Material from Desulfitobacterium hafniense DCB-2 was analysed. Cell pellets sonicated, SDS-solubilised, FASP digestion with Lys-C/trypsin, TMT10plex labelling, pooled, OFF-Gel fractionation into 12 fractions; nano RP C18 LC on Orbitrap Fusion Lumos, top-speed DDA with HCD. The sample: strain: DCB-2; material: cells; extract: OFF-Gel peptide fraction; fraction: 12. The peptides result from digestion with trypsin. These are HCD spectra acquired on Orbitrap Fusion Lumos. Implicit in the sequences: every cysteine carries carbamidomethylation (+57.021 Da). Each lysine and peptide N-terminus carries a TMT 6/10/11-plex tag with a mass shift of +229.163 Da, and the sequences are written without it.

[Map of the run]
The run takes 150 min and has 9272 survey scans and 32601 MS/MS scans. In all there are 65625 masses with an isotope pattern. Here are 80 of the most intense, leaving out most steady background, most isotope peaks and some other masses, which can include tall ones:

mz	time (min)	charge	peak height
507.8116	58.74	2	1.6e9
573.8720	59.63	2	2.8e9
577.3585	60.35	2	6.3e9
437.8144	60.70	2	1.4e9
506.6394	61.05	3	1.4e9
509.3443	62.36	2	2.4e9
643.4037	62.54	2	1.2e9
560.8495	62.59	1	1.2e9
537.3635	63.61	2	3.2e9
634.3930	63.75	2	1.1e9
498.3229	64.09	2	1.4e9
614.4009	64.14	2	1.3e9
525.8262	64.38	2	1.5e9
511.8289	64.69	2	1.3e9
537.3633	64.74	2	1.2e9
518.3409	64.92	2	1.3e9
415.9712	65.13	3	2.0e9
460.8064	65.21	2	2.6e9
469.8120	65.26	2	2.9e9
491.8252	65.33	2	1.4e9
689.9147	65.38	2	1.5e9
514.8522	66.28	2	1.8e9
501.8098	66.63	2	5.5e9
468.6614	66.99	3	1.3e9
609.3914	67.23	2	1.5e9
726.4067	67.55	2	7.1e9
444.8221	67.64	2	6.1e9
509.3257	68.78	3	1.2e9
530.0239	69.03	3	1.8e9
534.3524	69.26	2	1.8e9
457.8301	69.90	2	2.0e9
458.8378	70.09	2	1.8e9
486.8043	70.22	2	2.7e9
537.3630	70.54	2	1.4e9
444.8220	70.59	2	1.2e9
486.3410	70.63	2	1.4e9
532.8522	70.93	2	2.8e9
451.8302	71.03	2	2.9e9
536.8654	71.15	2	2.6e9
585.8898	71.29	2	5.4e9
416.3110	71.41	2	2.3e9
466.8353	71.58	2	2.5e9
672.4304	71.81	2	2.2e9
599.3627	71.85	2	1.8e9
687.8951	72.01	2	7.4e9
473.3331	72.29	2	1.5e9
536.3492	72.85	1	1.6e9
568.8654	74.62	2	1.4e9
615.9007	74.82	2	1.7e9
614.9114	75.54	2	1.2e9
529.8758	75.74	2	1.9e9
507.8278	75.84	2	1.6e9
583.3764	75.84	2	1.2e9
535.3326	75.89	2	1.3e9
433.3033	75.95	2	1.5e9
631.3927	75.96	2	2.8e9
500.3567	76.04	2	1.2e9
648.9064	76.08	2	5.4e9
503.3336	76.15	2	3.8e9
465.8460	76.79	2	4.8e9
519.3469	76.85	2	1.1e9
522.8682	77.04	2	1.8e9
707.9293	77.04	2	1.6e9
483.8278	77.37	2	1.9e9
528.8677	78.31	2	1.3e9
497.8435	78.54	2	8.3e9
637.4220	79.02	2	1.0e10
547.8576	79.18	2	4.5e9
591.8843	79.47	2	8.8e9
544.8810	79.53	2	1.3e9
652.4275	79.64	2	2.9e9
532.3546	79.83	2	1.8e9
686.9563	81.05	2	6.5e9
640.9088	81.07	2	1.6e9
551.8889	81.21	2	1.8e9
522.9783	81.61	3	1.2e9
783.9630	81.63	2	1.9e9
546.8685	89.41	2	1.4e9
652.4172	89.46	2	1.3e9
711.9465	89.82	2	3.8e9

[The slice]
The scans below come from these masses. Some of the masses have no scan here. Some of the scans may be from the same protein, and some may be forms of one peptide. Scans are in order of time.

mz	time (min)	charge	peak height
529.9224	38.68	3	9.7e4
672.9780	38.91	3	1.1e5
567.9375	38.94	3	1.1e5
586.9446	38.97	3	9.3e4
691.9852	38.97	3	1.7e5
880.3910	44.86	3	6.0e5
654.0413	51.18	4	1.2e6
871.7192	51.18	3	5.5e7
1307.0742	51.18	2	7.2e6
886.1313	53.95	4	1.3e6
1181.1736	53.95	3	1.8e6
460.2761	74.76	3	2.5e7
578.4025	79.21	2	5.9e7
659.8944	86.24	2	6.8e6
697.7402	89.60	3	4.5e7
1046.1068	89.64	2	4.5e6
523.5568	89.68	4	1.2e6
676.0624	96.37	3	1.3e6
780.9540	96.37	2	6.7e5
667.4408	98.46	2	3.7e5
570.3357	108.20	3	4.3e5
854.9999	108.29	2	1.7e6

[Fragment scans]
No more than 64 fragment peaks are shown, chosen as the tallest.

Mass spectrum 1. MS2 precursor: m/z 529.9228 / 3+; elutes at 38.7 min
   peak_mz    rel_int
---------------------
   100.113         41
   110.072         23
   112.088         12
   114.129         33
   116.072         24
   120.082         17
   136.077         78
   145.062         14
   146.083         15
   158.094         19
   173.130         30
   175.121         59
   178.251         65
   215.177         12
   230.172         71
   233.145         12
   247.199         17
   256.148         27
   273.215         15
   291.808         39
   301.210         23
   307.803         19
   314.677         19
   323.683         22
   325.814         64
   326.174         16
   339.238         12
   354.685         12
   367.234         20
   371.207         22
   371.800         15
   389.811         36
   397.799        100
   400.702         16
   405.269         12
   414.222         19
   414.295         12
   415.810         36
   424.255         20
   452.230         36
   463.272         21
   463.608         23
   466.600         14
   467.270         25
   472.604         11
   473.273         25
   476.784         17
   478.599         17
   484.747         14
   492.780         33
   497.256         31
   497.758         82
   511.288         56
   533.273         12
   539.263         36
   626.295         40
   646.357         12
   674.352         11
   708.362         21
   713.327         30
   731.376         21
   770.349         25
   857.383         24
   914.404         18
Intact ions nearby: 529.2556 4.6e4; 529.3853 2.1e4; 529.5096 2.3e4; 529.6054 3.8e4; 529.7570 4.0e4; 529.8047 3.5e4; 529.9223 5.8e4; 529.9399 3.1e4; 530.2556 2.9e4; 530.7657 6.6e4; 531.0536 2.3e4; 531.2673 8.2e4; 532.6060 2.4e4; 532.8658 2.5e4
Peak annotations: 110.07 -> immonium H | 112.09 -> immonium R-NH3 | 136.08 -> immonium Y | 158.09 -> y1-NH3 | 175.12 -> y1 | 230.17 -> tag ion | 256.15 -> b3++ | 339.24 -> a1 | 367.23 -> b1 | 400.70 -> b6-H2O++ | 424.26 -> b2 | 452.23 -> y4 | 511.29 -> b3 | 539.26 -> y5 | 626.30 -> y6 | 646.36 -> a4 | 674.35 -> b4 | 713.33 -> y7 | 731.38 -> b5 | 770.35 -> y8 | 857.38 -> y9 | 914.40 -> y10
Rank 1: HGSYGSGSSSGGYR - 99%
Protein: Keratin, type II cytoskeletal 1 (KRT1, P04264, Homo sapiens) (or a close relative), a common contaminant

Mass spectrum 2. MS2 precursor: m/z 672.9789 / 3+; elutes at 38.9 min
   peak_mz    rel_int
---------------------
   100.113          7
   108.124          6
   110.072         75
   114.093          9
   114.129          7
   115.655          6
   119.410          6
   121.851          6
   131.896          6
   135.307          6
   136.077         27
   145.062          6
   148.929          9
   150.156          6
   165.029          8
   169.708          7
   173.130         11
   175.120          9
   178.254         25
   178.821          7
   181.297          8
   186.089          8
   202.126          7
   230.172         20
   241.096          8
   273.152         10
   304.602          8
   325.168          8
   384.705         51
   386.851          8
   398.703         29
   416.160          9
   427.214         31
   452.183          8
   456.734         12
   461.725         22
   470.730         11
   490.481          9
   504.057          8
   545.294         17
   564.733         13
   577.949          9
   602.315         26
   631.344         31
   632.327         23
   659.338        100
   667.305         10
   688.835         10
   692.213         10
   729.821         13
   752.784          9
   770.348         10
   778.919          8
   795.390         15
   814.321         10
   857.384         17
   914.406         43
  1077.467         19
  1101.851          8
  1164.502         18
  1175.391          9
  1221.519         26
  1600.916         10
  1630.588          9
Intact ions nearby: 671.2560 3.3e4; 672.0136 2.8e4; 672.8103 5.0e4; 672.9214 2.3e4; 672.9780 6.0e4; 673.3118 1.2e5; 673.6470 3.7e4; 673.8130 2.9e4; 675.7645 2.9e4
Against scan 1, this peptide measures about 429.17 Da heavier. Recurring here: scan 1's y1, y8, y9 and y10. Shifted by that mass, divided by the ion's charge: that scan's b3++ to 470.73 (b10++ here).
Peak annotations: 110.07 -> immonium H | 136.08 -> immonium Y | 145.06 -> GS internal | 175.12 -> y1 | 230.17 -> tag ion | 398.70 -> b8++ | 427.21 -> b9++ | 461.73 -> b10-H2O++ | 470.73 -> b10++ | 545.29 -> b5 | 602.32 -> b6 | 631.34 -> a7 | 659.34 -> b7 | 667.31 -> precursor-NH3+++ | 770.35 -> y8 | 857.38 -> y9 | 914.41 -> y10 | 1077.47 -> y11 | 1164.50 -> y12 | 1221.52 -> y13
Rank 1: SGGGGGGHGSYGSGSSSGGYR - 99%
Protein: Keratin, type II cytoskeletal 1 (KRT1, P04264, Homo sapiens) (or a close relative), a common contaminant

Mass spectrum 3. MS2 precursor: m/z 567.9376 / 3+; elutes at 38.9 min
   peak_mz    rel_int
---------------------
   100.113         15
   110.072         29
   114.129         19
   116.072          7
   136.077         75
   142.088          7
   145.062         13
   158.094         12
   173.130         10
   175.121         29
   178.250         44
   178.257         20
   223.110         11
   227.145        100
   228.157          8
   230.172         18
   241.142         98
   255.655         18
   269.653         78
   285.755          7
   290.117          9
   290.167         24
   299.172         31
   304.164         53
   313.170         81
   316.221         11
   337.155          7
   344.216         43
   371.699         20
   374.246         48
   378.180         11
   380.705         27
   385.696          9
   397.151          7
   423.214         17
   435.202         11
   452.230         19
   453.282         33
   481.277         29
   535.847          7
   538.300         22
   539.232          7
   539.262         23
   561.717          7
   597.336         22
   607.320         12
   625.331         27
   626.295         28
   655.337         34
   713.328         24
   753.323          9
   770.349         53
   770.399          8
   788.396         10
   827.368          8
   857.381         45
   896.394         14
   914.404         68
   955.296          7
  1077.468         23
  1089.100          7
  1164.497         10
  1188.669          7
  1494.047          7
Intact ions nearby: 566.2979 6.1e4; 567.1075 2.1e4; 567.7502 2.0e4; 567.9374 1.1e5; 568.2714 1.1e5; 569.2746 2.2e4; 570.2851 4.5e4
Relative to scan 1, the neutral mass is about 114.04 Da heavier. Shared peaks include scan 1's y1, y4, y5, y6, y7, y8, y9 and y10. Moved by the same mass, divided by the ion's charge: scan 1's b1 to 481.28 (b3 here), b2 to 538.30 (b4 here), b3 to 625.33 (b5 here), b3++ to 313.17 (b5++ here), b4 to 788.40 (b6 here).
Peak annotations: 110.07 -> immonium H | 136.08 -> immonium Y | 145.06 -> GS internal | 158.09 -> y1-NH3 | 175.12 -> y1 | 230.17 -> tag ion | 241.14 -> b3++ | 269.65 -> b4++ | 304.16 -> b5-H2O++ | 313.17 -> b5++ | 316.22 -> a2 | 344.22 -> b2 | 378.18 -> y3-NH3 | 385.70 -> b6-H2O++ | 423.21 -> b7++ | 435.20 -> y4-NH3 | 452.23 -> y4 | 453.28 -> a3 | 481.28 -> b3 | 538.30 -> b4 | 539.26 -> y5 | 597.34 -> a5 | 607.32 -> b5-H2O | 625.33 -> b5 | 626.30 -> y6 | 713.33 -> y7 | 753.32 -> y8-NH3 | 770.35 -> y8 | 788.40 -> b6 | 857.38 -> y9 | 896.39 -> y10-H2O | 914.40 -> y10 | 1077.47 -> y11 | 1164.50 -> y12
Rank 1: GGHGSYGSGSSSGGYR - 99%
Protein: Keratin, type II cytoskeletal 1 (KRT1, P04264, Homo sapiens) (or a close relative), a common contaminant

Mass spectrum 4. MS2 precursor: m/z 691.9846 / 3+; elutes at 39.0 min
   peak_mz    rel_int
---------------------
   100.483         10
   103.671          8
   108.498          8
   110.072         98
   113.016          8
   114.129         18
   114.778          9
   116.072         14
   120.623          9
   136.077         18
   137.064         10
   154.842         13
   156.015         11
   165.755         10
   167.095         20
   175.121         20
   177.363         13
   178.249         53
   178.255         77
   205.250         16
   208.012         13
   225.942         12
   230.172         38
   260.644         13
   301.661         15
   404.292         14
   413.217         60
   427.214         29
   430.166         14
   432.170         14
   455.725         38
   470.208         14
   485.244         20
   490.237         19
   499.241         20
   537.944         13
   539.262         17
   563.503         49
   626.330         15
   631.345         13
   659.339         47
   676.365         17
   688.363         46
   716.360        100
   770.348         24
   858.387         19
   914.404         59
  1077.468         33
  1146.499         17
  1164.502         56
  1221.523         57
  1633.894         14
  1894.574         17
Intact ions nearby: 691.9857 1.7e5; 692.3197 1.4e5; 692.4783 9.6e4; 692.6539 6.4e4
Against scan 2, this peptide measures about 57.02 Da heavier. Shared peaks include scan 2's y1, y8, y10, y11, y12 and y13. Shifted by that mass, divided by the ion's charge: scan 2's b6 to 659.34 (b7 here), b7 to 716.36 (b8 here), b8++ to 427.21 (b9++ here), b9++ to 455.73 (b10++ here), b10++ to 499.24 (b11++ here).
Peak annotations: 110.07 -> immonium H | 136.08 -> immonium Y | 175.12 -> y1 | 230.17 -> tag ion | 427.21 -> b9++ | 455.73 -> b10++ | 490.24 -> b11-H2O++ | 499.24 -> b11++ | 539.26 -> y5 | 631.35 -> a7 | 659.34 -> b7 | 688.36 -> a8 | 716.36 -> b8 | 770.35 -> y8 | 914.40 -> y10 | 1077.47 -> y11 | 1146.50 -> y12-H2O | 1164.50 -> y12 | 1221.52 -> y13
Rank 1: GSGGGGGGHGSYGSGSSSGGYR - 90%
Protein: Keratin, type II cytoskeletal 1 (KRT1, P04264, Homo sapiens) (or a close relative), a common contaminant

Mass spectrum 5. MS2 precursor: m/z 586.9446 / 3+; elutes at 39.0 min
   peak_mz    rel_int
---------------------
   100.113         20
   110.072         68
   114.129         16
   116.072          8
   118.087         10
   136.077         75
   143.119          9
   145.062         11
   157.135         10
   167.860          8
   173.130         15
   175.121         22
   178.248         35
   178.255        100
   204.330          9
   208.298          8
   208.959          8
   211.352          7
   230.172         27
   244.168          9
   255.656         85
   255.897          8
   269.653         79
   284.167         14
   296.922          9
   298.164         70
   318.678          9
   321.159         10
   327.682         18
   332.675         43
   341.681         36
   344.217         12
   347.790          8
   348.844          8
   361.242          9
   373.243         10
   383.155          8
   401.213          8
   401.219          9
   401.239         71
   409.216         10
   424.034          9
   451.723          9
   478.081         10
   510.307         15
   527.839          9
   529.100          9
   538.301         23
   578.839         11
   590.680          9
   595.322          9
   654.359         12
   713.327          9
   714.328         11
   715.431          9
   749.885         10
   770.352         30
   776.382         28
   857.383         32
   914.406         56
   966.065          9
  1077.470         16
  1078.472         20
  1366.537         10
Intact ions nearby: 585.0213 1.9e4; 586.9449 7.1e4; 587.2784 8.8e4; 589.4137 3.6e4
Relative to scan 3, this peptide measures about 57.02 Da heavier. The two peak together, so the shorter may have broken off the longer in the ion source. Shared peaks include scan 3's b2, y1, y7, y8, y9, y10 and y11. Shifted by that mass, divided by the ion's charge: that scan's b3 to 538.30 (b4 here), b3++ to 269.65 (b4++ here), b4 to 595.32 (b5 here), b4++ to 298.16 (b5++ here), b5++ to 341.68 (b6++ here).
Peak annotations: 110.07 -> immonium H | 136.08 -> immonium Y | 145.06 -> GS internal | 175.12 -> y1 | 230.17 -> tag ion | 269.65 -> b4++ | 298.16 -> b5++ | 321.16 -> y2-NH3 | 332.68 -> b6-H2O++ | 341.68 -> b6++ | 344.22 -> b2 | 373.24 -> a3 | 401.24 -> b3 | 451.72 -> b8++ | 510.31 -> a4 | 538.30 -> b4 | 595.32 -> b5 | 713.33 -> y7 | 770.35 -> y8 | 857.38 -> y9 | 914.41 -> y10 | 1077.47 -> y11 | 1078.47 -> y11 13C
Rank 1: GGGHGSYGSGSSSGGYR - 99%
Protein: Keratin, type II cytoskeletal 1 (KRT1, P04264, Homo sapiens) (or a close relative), a common contaminant

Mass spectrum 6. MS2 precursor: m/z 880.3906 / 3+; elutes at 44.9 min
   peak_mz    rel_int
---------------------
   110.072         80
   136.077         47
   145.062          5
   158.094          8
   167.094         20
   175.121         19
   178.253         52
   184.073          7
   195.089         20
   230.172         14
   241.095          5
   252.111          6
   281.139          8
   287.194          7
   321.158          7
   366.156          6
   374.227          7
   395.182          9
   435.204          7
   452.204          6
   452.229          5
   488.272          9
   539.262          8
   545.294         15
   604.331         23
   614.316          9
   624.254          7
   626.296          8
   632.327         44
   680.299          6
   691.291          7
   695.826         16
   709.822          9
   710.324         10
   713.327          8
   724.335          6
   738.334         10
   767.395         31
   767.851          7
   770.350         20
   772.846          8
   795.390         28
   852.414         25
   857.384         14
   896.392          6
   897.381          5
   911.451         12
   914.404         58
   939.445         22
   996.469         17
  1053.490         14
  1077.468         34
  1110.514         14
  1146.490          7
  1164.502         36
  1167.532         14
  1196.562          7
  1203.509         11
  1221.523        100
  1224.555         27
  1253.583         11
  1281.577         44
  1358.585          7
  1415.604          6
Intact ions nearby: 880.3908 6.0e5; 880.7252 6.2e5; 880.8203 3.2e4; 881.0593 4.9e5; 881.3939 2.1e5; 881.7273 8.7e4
Relative to scan 4, this peptide measures about 565.22 Da heavier. Recurring here: that scan's y1, y5, y8, y10, y11, y12 and y13. Moved by the same mass, divided by the ion's charge: scan 4's b7 to 1224.56 (b14 here), b8 to 1281.58 (b15 here), b9++ to 709.82 (b16++ here), b10++ to 738.33 (b17++ here).
Peak annotations: 110.07 -> immonium H | 136.08 -> immonium Y | 145.06 -> SG internal | 158.09 -> y1-NH3 | 167.09 -> GH-CO internal | 175.12 -> y1 | 195.09 -> GH internal | 230.17 -> tag ion | 252.11 -> GGH internal | 287.19 -> b1 | 321.16 -> y2-NH3 | 374.23 -> b2 | 435.20 -> y4-NH3 | 452.23 -> y4 | 488.27 -> b4 | 539.26 -> y5 | 545.29 -> b5 | 604.33 -> a6 | 614.32 -> b6-H2O | 626.30 -> y6 | 632.33 -> b6 | 709.82 -> b16++ | 710.32 -> b16++ 13C | 713.33 -> y7 | 738.33 -> b17++ | 767.40 -> a7 | 770.35 -> y8 | 772.85 -> b18-H2O++ | 795.39 -> b7 | 852.41 -> b8 | 857.38 -> y9 | 896.39 -> y10-H2O | 897.38 -> y10-NH3 | 911.45 -> a9 | 914.40 -> y10 | 939.45 -> b9 | 996.47 -> b10 | 1053.49 -> b11 | 1077.47 -> y11 | 1110.51 -> b12 | 1146.49 -> y12-H2O | 1164.50 -> y12 | 1167.53 -> b13 | 1196.56 -> a14 | 1203.51 -> y13-H2O | 1221.52 -> y13 | 1224.56 -> b14 | 1253.58 -> a15 | 1281.58 -> b15 | 1358.59 -> y14 | 1415.60 -> y15
Rank 1: GSGGGSYGSGGGGGGHGSYGSGSSSGGYR - 99%
Protein: Keratin, type II cytoskeletal 1 (KRT1, P04264, Homo sapiens) (or a close relative), a common contaminant

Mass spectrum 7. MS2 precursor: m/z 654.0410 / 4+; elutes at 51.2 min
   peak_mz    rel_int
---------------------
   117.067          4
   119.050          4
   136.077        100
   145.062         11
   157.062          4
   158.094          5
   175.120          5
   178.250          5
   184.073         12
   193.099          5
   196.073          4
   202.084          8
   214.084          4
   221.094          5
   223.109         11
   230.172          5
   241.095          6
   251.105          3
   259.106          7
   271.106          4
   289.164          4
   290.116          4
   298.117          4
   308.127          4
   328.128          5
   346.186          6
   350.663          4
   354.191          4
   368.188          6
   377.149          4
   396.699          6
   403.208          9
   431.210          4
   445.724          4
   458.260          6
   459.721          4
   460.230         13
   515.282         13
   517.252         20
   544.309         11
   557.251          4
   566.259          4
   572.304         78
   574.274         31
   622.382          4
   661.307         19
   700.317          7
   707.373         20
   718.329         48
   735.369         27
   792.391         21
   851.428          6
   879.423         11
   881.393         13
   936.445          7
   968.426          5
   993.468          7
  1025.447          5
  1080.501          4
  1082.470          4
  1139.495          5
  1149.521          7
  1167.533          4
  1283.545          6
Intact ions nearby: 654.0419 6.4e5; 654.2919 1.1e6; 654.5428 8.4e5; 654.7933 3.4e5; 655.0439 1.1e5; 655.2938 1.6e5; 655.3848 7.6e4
Peak annotations: 117.07 -> GS-CO internal | 136.08 -> immonium Y | 145.06 -> GS internal | 158.09 -> y1-NH3 | 175.12 -> y1 | 184.07 -> GSG-H2O internal | 193.10 -> GY-CO internal | 202.08 -> GSG internal | 221.09 -> GY internal | 223.11 -> SY-CO internal | 230.17 -> tag ion | 251.11 -> SY internal | 259.11 -> GSGG internal | 289.16 -> y3 | 290.12 -> YGS-H2O internal | 308.13 -> YGS internal | 346.19 -> y4 | 350.66 -> y10-H2O++ | 403.21 -> y5 | 458.26 -> b4 | 460.23 -> y6 | 515.28 -> b5 | 517.25 -> y7 | 544.31 -> a6 | 557.25 -> y8-NH3 | 572.30 -> b6 | 574.27 -> y8 | 661.31 -> y9 | 700.32 -> y10-H2O | 707.37 -> a7 | 718.33 -> y10 | 735.37 -> b7 | 792.39 -> b8 | 851.43 -> a9 | 879.42 -> b9 | 881.39 -> y11 | 936.45 -> b10 | 968.43 -> y12 | 993.47 -> b11 | 1025.45 -> y13 | 1080.50 -> b12 | 1082.47 -> y14 | 1139.50 -> y15 | 1149.52 -> b13-H2O | 1167.53 -> b13 | 1283.55 -> y17
Rank 1: GGGGGGYGSGGSSYGSGGGSYGSGGGGGGGR - 99%
Protein: Keratin, type II cytoskeletal 1 (KRT1, P04264, Homo sapiens) (or a close relative), a common contaminant

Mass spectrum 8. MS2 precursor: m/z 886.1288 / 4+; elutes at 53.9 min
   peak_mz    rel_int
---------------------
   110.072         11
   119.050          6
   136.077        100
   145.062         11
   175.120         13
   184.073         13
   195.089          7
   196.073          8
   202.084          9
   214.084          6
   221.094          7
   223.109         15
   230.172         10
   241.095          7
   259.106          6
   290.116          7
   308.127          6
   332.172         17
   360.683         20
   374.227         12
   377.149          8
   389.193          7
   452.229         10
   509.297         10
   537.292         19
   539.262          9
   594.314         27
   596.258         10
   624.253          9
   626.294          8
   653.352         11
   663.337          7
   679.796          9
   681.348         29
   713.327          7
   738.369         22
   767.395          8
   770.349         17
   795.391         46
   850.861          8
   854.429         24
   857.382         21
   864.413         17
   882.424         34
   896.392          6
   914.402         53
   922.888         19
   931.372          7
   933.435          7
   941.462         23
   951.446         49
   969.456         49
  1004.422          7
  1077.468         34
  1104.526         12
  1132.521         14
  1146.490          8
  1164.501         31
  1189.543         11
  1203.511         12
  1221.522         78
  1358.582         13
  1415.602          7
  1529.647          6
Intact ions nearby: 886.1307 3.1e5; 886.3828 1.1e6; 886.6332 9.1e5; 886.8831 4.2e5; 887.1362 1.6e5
Against scan 6, the neutral mass is about 902.34 Da heavier. The peaks in common include that scan's y8, y9, y10, y11, y12, y13, y14 and y15. Shifted by that mass: scan 6's b1 to 1189.54 (b11 here).
Peak annotations: 110.07 -> immonium H | 136.08 -> immonium Y | 145.06 -> GS internal | 175.12 -> y1 | 184.07 -> GSG-H2O internal | 195.09 -> GH internal | 202.08 -> GSG internal | 221.09 -> YG internal | 230.17 -> tag ion | 259.11 -> GSGG internal | 290.12 -> SYG-H2O internal | 308.13 -> SYG internal | 374.23 -> b2 | 452.23 -> y4 | 509.30 -> a3 | 537.29 -> b3 | 539.26 -> y5 | 594.31 -> b4 | 626.29 -> y6 | 653.35 -> a5 | 663.34 -> b5-H2O | 679.80 -> y14++ | 681.35 -> b5 | 713.33 -> y7 | 738.37 -> b6 | 767.40 -> a7 | 770.35 -> y8 | 795.39 -> b7 | 850.86 -> y20++ | 854.43 -> a8 | 857.38 -> y9 | 864.41 -> b8-H2O | 882.42 -> b8 | 896.39 -> y10-H2O | 914.40 -> y10 | 922.89 -> y22++ | 941.46 -> a9 | 951.45 -> b9-H2O | 969.46 -> b9 | 1004.42 -> y23++ | 1077.47 -> y11 | 1104.53 -> a10 | 1132.52 -> b10 | 1146.49 -> y12-H2O | 1164.50 -> y12 | 1189.54 -> b11 | 1203.51 -> y13-H2O | 1221.52 -> y13 | 1358.58 -> y14 | 1415.60 -> y15 | 1529.65 -> y17
Rank 1: GSYGSGGSSYGSGGGSYGSGGGGGGHGSYGSGSSSGGYR - 99%
Protein: Keratin, type II cytoskeletal 1 (KRT1, P04264, Homo sapiens) (or a close relative), a common contaminant

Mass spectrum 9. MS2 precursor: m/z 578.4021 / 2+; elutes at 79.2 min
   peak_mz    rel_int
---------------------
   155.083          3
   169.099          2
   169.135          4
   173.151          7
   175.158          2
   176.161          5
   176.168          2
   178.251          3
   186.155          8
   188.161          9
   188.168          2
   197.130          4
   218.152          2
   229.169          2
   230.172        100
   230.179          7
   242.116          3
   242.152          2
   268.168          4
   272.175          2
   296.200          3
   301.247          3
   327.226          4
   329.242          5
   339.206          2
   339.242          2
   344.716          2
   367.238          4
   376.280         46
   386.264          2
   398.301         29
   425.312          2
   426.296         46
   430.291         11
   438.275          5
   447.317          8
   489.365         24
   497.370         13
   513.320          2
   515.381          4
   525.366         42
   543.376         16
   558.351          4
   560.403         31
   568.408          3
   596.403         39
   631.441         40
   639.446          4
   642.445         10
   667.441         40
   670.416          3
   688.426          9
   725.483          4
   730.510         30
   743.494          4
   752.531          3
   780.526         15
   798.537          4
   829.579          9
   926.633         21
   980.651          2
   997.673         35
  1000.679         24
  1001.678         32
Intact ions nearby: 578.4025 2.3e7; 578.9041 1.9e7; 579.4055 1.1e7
Peak annotations: 230.17 -> tag ion | 242.15 -> VAA internal | 327.23 -> b1 | 376.28 -> y1 | 398.30 -> a2 | 426.30 -> b2 | 489.37 -> y2 | 497.37 -> a3 | 525.37 -> b3 | 543.38 -> y3-NH3 | 560.40 -> y3 | 568.41 -> a4 | 596.40 -> b4 | 631.44 -> y4 | 639.45 -> a5 | 667.44 -> b5 | 730.51 -> y5 | 752.53 -> a6 | 780.53 -> b6 | 829.58 -> y6
Rank 1: PVVAAIK - 99%
Protein: DNA-directed RNA polymerase subunit beta (rpoB, B8G1V8)

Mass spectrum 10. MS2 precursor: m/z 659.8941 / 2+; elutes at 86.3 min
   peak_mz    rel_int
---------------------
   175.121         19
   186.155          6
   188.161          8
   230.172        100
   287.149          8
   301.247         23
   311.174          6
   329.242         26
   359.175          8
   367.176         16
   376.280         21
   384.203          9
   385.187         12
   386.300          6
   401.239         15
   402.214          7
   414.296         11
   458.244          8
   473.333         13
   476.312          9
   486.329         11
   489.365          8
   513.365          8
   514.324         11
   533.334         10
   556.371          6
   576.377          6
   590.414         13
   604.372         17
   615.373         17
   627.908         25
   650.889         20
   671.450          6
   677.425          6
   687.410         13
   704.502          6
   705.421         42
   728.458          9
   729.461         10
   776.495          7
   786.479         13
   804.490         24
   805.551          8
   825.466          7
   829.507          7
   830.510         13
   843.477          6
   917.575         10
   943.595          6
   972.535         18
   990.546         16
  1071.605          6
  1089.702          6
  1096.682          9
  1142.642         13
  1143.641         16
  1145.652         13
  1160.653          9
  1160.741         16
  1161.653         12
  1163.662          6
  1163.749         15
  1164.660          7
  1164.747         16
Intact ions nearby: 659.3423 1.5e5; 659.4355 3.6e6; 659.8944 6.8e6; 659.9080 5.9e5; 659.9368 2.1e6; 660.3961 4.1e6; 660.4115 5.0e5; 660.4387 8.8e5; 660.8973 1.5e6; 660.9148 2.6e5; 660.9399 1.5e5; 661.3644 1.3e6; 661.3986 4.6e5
Peak annotations: 175.12 -> y1 | 230.17 -> tag ion | 301.25 -> a1 | 329.24 -> b1 | 384.20 -> y3-H2O | 385.19 -> y3-NH3 | 402.21 -> y3 | 476.31 -> b2 | 533.33 -> b3 | 576.38 -> a4 | 604.37 -> b4 | 650.89 -> precursor-H2O++ | 677.43 -> a5 | 687.41 -> b5-H2O | 705.42 -> b5 | 776.50 -> a6 | 786.48 -> b6-H2O | 804.49 -> b6 | 825.47 -> y8-H2O | 843.48 -> y8 | 917.58 -> b7 | 972.54 -> y9-H2O | 990.55 -> y9
Rank 1: VFGATVIP[+15.9949]NR - 75% / another sequence or form - 25%
Protein: DNA-directed RNA polymerase subunit beta (rpoB, B8G1V8), if the peptide is right

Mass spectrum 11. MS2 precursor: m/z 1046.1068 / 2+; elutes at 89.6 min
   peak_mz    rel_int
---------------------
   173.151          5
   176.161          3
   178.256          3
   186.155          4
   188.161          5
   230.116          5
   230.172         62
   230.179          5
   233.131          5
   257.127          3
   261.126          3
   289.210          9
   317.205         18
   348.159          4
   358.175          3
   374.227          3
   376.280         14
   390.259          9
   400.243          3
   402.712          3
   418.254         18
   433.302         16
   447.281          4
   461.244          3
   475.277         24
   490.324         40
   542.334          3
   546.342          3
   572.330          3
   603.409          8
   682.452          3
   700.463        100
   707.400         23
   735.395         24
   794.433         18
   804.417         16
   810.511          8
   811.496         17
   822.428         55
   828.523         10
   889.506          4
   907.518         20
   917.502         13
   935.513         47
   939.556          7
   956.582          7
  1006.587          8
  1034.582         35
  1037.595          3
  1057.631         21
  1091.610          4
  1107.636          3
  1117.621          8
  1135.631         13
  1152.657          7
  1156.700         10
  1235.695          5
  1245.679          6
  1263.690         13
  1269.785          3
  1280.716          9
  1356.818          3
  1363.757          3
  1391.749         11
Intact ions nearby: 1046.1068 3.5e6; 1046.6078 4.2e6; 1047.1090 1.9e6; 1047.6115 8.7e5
Peak annotations: 230.12 -> TQ internal | 230.17 -> tag ion | 233.13 -> PY-CO internal | 257.13 -> QQ internal | 261.13 -> PY internal | 289.21 -> a1 | 317.21 -> b1 | 348.16 -> PYS internal | 358.18 -> TQQ internal | 376.28 -> y1 | 390.26 -> a2 | 400.24 -> b2-H2O | 418.25 -> b2 | 433.30 -> y2 | 447.28 -> a3 | 461.24 -> PYSL internal | 475.28 -> b3 | 490.32 -> y3 | 572.33 -> b4 | 603.41 -> y4 | 700.46 -> y5 | 707.40 -> a5 | 735.40 -> b5 | 794.43 -> a6 | 804.42 -> b6-H2O | 811.50 -> y6-NH3 | 822.43 -> b6 | 828.52 -> y6 | 907.52 -> a7 | 917.50 -> b7-H2O | 935.51 -> b7 | 939.56 -> y7-NH3 | 956.58 -> y7 | 1006.59 -> a8 | 1034.58 -> b8 | 1037.60 -> precursor-NH3++ | 1057.63 -> y8 | 1107.64 -> a9 | 1117.62 -> b9-H2O | 1135.63 -> b9 | 1156.70 -> y9 | 1235.70 -> a10 | 1245.68 -> b10-H2O | 1263.69 -> b10 | 1269.79 -> y10 | 1356.82 -> y11 | 1363.76 -> a11 | 1391.75 -> b11
Rank 1: STGPYSLVTQQPLGGK - 99%
Protein: DNA-directed RNA polymerase subunit beta (rpoB, B8G1V8)

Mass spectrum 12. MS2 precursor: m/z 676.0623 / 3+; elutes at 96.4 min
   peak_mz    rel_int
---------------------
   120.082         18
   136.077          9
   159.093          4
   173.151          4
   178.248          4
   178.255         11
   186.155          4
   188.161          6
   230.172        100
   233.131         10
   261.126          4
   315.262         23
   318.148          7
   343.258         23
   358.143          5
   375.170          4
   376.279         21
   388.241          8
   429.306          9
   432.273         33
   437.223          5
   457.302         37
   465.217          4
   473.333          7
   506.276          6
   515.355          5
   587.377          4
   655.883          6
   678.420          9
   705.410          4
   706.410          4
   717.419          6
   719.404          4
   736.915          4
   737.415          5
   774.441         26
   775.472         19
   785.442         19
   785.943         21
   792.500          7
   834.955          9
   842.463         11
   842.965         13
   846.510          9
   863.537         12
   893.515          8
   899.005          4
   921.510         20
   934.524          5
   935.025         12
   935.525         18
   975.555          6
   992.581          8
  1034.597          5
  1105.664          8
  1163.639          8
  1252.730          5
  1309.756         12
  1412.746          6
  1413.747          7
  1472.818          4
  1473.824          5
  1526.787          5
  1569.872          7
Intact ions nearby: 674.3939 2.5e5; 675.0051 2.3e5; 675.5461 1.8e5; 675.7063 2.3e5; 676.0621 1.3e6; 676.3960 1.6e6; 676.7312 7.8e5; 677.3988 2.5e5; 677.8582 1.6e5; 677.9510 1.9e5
Peak annotations: 120.08 -> immonium F | 136.08 -> immonium Y | 230.17 -> tag ion | 233.13 -> PY-CO internal | 261.13 -> PY internal | 315.26 -> a1 | 318.15 -> PYG internal | 343.26 -> b1 | 375.17 -> NPY internal | 376.28 -> y1 | 388.24 -> y4-NH3++ | 429.31 -> a2 | 432.27 -> y5++ | 457.30 -> b2 | 465.22 -> PYGF internal | 515.36 -> y2-NH3 | 678.42 -> y3-NH3 | 717.42 -> b4 | 736.92 -> y10++ | 737.42 -> y10++ 13C | 774.44 -> b5 | 775.47 -> y4-NH3 | 785.44 -> y11++ | 785.94 -> y11++ 13C | 792.50 -> y4 | 842.46 -> y12++ | 842.97 -> y12++ 13C | 846.51 -> y5-NH3 | 863.54 -> y5 | 893.52 -> a6 | 921.51 -> b6 | 975.56 -> y6-NH3 | 992.58 -> y6 | 1034.60 -> b7 | 1105.66 -> y7 | 1163.64 -> b8 | 1252.73 -> y8 | 1309.76 -> y9 | 1472.82 -> y10 | 1473.82 -> y10 13C | 1569.87 -> y11
Rank 1: INPYGFIEAPYRK - 99%
Protein: DNA-directed RNA polymerase subunit beta (rpoB, B8G1V8)

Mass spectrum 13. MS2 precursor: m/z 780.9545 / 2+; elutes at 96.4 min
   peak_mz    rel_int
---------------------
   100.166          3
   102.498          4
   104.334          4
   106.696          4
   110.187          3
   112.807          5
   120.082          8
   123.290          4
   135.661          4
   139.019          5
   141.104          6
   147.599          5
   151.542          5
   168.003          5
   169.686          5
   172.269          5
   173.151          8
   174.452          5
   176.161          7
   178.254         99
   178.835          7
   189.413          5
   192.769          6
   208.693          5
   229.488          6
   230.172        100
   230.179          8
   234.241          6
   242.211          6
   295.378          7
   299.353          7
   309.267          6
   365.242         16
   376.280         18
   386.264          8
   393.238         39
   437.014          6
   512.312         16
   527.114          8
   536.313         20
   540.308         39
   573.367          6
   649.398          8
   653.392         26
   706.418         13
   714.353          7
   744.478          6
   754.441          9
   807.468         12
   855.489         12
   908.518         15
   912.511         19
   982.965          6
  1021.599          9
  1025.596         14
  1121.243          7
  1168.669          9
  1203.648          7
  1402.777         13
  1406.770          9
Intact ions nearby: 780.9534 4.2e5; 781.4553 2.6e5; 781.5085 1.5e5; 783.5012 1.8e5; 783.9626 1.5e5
Peak annotations: 120.08 -> immonium F | 230.17 -> tag ion | 365.24 -> a1 | 376.28 -> y1 | 393.24 -> b1 | 512.31 -> a2 | 536.31 -> y2 | 540.31 -> b2 | 649.40 -> y3 | 653.39 -> b3 | 706.42 -> y4 | 754.44 -> b4 | 807.47 -> y5 | 855.49 -> b5 | 908.52 -> y6 | 912.51 -> b6 | 1021.60 -> y7 | 1025.60 -> b7 | 1168.67 -> y8
Rank 1: YFLTTGICK - 99%
Protein: TRAP transporter solute receptor, TAXI family (Dhaf_0619, B8FV39)

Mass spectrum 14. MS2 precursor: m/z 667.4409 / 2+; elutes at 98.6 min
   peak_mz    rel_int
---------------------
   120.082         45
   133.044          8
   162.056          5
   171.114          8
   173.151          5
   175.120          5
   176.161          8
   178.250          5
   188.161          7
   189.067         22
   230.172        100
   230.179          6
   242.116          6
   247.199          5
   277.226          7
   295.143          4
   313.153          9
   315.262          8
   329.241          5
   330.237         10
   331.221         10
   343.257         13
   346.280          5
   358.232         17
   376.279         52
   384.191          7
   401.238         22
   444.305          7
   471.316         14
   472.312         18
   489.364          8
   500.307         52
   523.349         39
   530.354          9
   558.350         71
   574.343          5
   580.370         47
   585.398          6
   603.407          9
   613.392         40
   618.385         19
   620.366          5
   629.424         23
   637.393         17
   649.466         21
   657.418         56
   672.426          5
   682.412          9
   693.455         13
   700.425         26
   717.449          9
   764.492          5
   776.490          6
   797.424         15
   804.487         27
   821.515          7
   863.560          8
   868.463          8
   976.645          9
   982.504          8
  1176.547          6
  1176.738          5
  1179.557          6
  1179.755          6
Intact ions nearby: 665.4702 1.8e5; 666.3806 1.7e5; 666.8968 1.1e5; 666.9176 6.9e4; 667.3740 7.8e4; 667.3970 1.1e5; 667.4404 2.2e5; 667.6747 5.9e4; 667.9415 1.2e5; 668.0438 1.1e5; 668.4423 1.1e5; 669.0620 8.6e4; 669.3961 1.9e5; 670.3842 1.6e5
Peak annotations: 120.08 -> immonium F | 230.17 -> tag ion | 330.24 -> a1 | 358.23 -> b1 | 376.28 -> y1 | 471.32 -> b2 | 489.36 -> y2 | 585.40 -> y3-H2O | 603.41 -> y3 | 618.39 -> b3 | 863.56 -> y5 | 976.65 -> y6
Rank 1: QIFINLK - 75% / another sequence or form - 25%
Protein: Triosephosphate isomerase (Dhaf_2635, B8FW49), if the peptide is right

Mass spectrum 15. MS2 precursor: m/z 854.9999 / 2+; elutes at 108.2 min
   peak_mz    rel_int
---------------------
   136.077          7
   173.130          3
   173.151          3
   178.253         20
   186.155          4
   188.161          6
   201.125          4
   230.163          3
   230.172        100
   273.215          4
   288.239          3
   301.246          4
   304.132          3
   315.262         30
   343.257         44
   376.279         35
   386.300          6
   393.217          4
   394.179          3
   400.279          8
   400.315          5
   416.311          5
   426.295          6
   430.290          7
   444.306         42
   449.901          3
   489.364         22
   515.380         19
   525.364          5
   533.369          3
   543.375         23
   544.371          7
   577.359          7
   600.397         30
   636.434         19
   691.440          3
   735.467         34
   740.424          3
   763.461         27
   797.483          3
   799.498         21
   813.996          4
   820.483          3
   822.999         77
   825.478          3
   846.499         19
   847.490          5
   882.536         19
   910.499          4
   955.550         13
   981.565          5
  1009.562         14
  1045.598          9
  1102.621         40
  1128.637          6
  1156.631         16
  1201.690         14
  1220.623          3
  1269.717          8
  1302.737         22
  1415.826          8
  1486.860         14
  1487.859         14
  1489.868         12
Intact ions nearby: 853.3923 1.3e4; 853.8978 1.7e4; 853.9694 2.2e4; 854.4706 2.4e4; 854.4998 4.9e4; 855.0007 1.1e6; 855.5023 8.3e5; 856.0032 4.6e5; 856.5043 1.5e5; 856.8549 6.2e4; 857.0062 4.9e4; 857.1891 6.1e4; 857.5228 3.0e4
Peak annotations: 136.08 -> immonium Y | 230.17 -> tag ion | 315.26 -> a1 | 343.26 -> b1 | 376.28 -> y1 | 416.31 -> a2 | 426.30 -> b2-H2O | 444.31 -> b2 | 489.36 -> y2 | 515.38 -> a3 | 525.36 -> b3-H2O | 543.38 -> b3 | 600.40 -> b4 | 636.43 -> y3 | 735.47 -> a5 | 763.46 -> b5 | 799.50 -> y4 | 823.00 -> precursor-CH4SO++ | 846.50 -> b6-CH4SO | 882.54 -> y5-CH4SO | 910.50 -> b6 | 1009.56 -> b7-CH4SO | 1045.60 -> y6-CH4SO | 1102.62 -> y7-CH4SO | 1156.63 -> b8-CH4SO | 1201.69 -> y8-CH4SO | 1220.62 -> b8 | 1269.72 -> b9-CH4SO | 1302.74 -> y9-CH4SO
Rank 1: ITVGYM[+15.9949]YFLK - 99%
Protein: DNA-directed RNA polymerase subunit beta (rpoB, B8G1V8)

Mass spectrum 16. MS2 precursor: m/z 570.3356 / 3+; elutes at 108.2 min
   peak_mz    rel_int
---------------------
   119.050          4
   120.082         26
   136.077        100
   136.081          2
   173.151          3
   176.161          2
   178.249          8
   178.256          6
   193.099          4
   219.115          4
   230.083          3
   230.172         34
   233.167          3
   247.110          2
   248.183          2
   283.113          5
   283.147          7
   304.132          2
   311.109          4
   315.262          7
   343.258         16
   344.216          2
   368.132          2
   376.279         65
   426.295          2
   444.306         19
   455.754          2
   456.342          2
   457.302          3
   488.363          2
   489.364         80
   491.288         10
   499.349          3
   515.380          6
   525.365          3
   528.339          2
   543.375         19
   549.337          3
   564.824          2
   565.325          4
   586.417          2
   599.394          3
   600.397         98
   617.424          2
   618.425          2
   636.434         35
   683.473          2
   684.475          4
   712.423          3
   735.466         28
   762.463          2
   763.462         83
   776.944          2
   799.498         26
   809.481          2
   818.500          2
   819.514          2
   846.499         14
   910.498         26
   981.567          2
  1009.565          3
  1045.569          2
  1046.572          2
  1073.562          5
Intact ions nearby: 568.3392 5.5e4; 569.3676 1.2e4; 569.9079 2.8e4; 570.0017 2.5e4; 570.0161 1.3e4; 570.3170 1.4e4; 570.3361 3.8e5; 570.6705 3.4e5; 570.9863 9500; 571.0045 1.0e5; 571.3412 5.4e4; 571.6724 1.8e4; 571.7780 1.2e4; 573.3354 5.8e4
The same neutral mass as scan 15, at another charge and at about the same time. Recurring here: that scan's b3, b4, b5, b6, y1, y2, y3 and y4.
Peak annotations: 120.08 -> immonium F | 136.08 -> immonium Y | 230.17 -> tag ion | 283.11 -> YM[+15.9949]-CO internal | 311.11 -> YM[+15.9949] internal | 315.26 -> a1 | 343.26 -> b1 | 368.13 -> GYM[+15.9949] internal | 376.28 -> y1 | 426.30 -> b2-H2O | 444.31 -> b2 | 489.36 -> y2 | 515.38 -> a3 | 525.37 -> b3-H2O | 543.38 -> b3 | 600.40 -> b4 | 618.43 -> y3-H2O | 636.43 -> y3 | 735.47 -> a5 | 763.46 -> b5 | 799.50 -> y4 | 846.50 -> b6-CH4SO | 910.50 -> b6 | 1009.57 -> b7-CH4SO | 1045.57 -> a7 | 1073.56 -> b7
Rank 1: ITVGYM[+15.9949]YFLK - 99%
Protein: DNA-directed RNA polymerase subunit beta (rpoB, B8G1V8)

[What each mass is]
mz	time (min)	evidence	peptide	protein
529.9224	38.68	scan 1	HGSYGSGSSSGGYR	KRT1 of Homo sapiens (or a close relative), a contaminant
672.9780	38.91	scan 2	SGGGGGGHGSYGSGSSSGGYR	KRT1 of Homo sapiens (or a close relative), a contaminant
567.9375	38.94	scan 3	GGHGSYGSGSSSGGYR	KRT1 of Homo sapiens (or a close relative), a contaminant
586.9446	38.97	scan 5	GGGHGSYGSGSSSGGYR	KRT1 of Homo sapiens (or a close relative), a contaminant
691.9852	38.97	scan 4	GSGGGGGGHGSYGSGSSSGGYR	KRT1 of Homo sapiens (or a close relative), a contaminant
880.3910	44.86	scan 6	GSGGGSYGSGGGGGGHGSYGSGSSSGGYR	KRT1 of Homo sapiens (or a close relative), a contaminant
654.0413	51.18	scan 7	GGGGGGYGSGGSSYGSGGGSYGSGGGGGGGR	KRT1 of Homo sapiens (or a close relative), a contaminant
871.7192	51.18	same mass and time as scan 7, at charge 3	GGGGGGYGSGGSSYGSGGGSYGSGGGGGGGR	KRT1 of Homo sapiens (or a close relative), a contaminant
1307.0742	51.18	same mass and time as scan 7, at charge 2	GGGGGGYGSGGSSYGSGGGSYGSGGGGGGGR	KRT1 of Homo sapiens (or a close relative), a contaminant
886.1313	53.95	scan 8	GSYGSGGSSYGSGGGSYGSGGGGGGHGSYGSGSSSGGYR	KRT1 of Homo sapiens (or a close relative), a contaminant
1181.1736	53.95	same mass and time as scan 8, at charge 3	GSYGSGGSSYGSGGGSYGSGGGGGGHGSYGSGSSSGGYR	KRT1 of Homo sapiens (or a close relative), a contaminant
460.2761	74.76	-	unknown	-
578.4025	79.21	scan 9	PVVAAIK	rpoB
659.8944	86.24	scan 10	VFGATVIP[+15.9949]NR (uncertain)	rpoB, if the peptide is right
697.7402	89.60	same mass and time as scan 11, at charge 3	STGPYSLVTQQPLGGK	rpoB
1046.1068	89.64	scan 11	STGPYSLVTQQPLGGK	rpoB
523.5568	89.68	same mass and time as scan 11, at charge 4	STGPYSLVTQQPLGGK	rpoB
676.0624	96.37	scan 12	INPYGFIEAPYRK	rpoB
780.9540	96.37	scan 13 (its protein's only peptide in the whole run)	YFLTTGICK	TRAP transporter solute receptor, TAXI family (B8FV39) (rests on one peptide)
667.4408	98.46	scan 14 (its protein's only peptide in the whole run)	QIFINLK (uncertain)	Triosephosphate isomerase (B8FW49), if the peptide is right (rests on one peptide)
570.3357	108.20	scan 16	ITVGYM[+15.9949]YFLK	rpoB
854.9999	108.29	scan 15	ITVGYM[+15.9949]YFLK	rpoB

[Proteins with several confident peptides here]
- Scans 1, 2, 3, 4, 5, 6, 7 and 8: 8 peptides of Keratin, type II cytoskeletal 1 (KRT1, P04264, Homo sapiens), a common contaminant. These scans cover residues 519-588 of its 644 residues.
- Scans 9, 11, 12, 15 and 16: 4 peptides of DNA-directed RNA polymerase subunit beta (rpoB, B8G1V8). These scans cover residues 365-371, 449-461, 932-941 and 954-969 of its 1115 residues. Scan 10 may belong here too.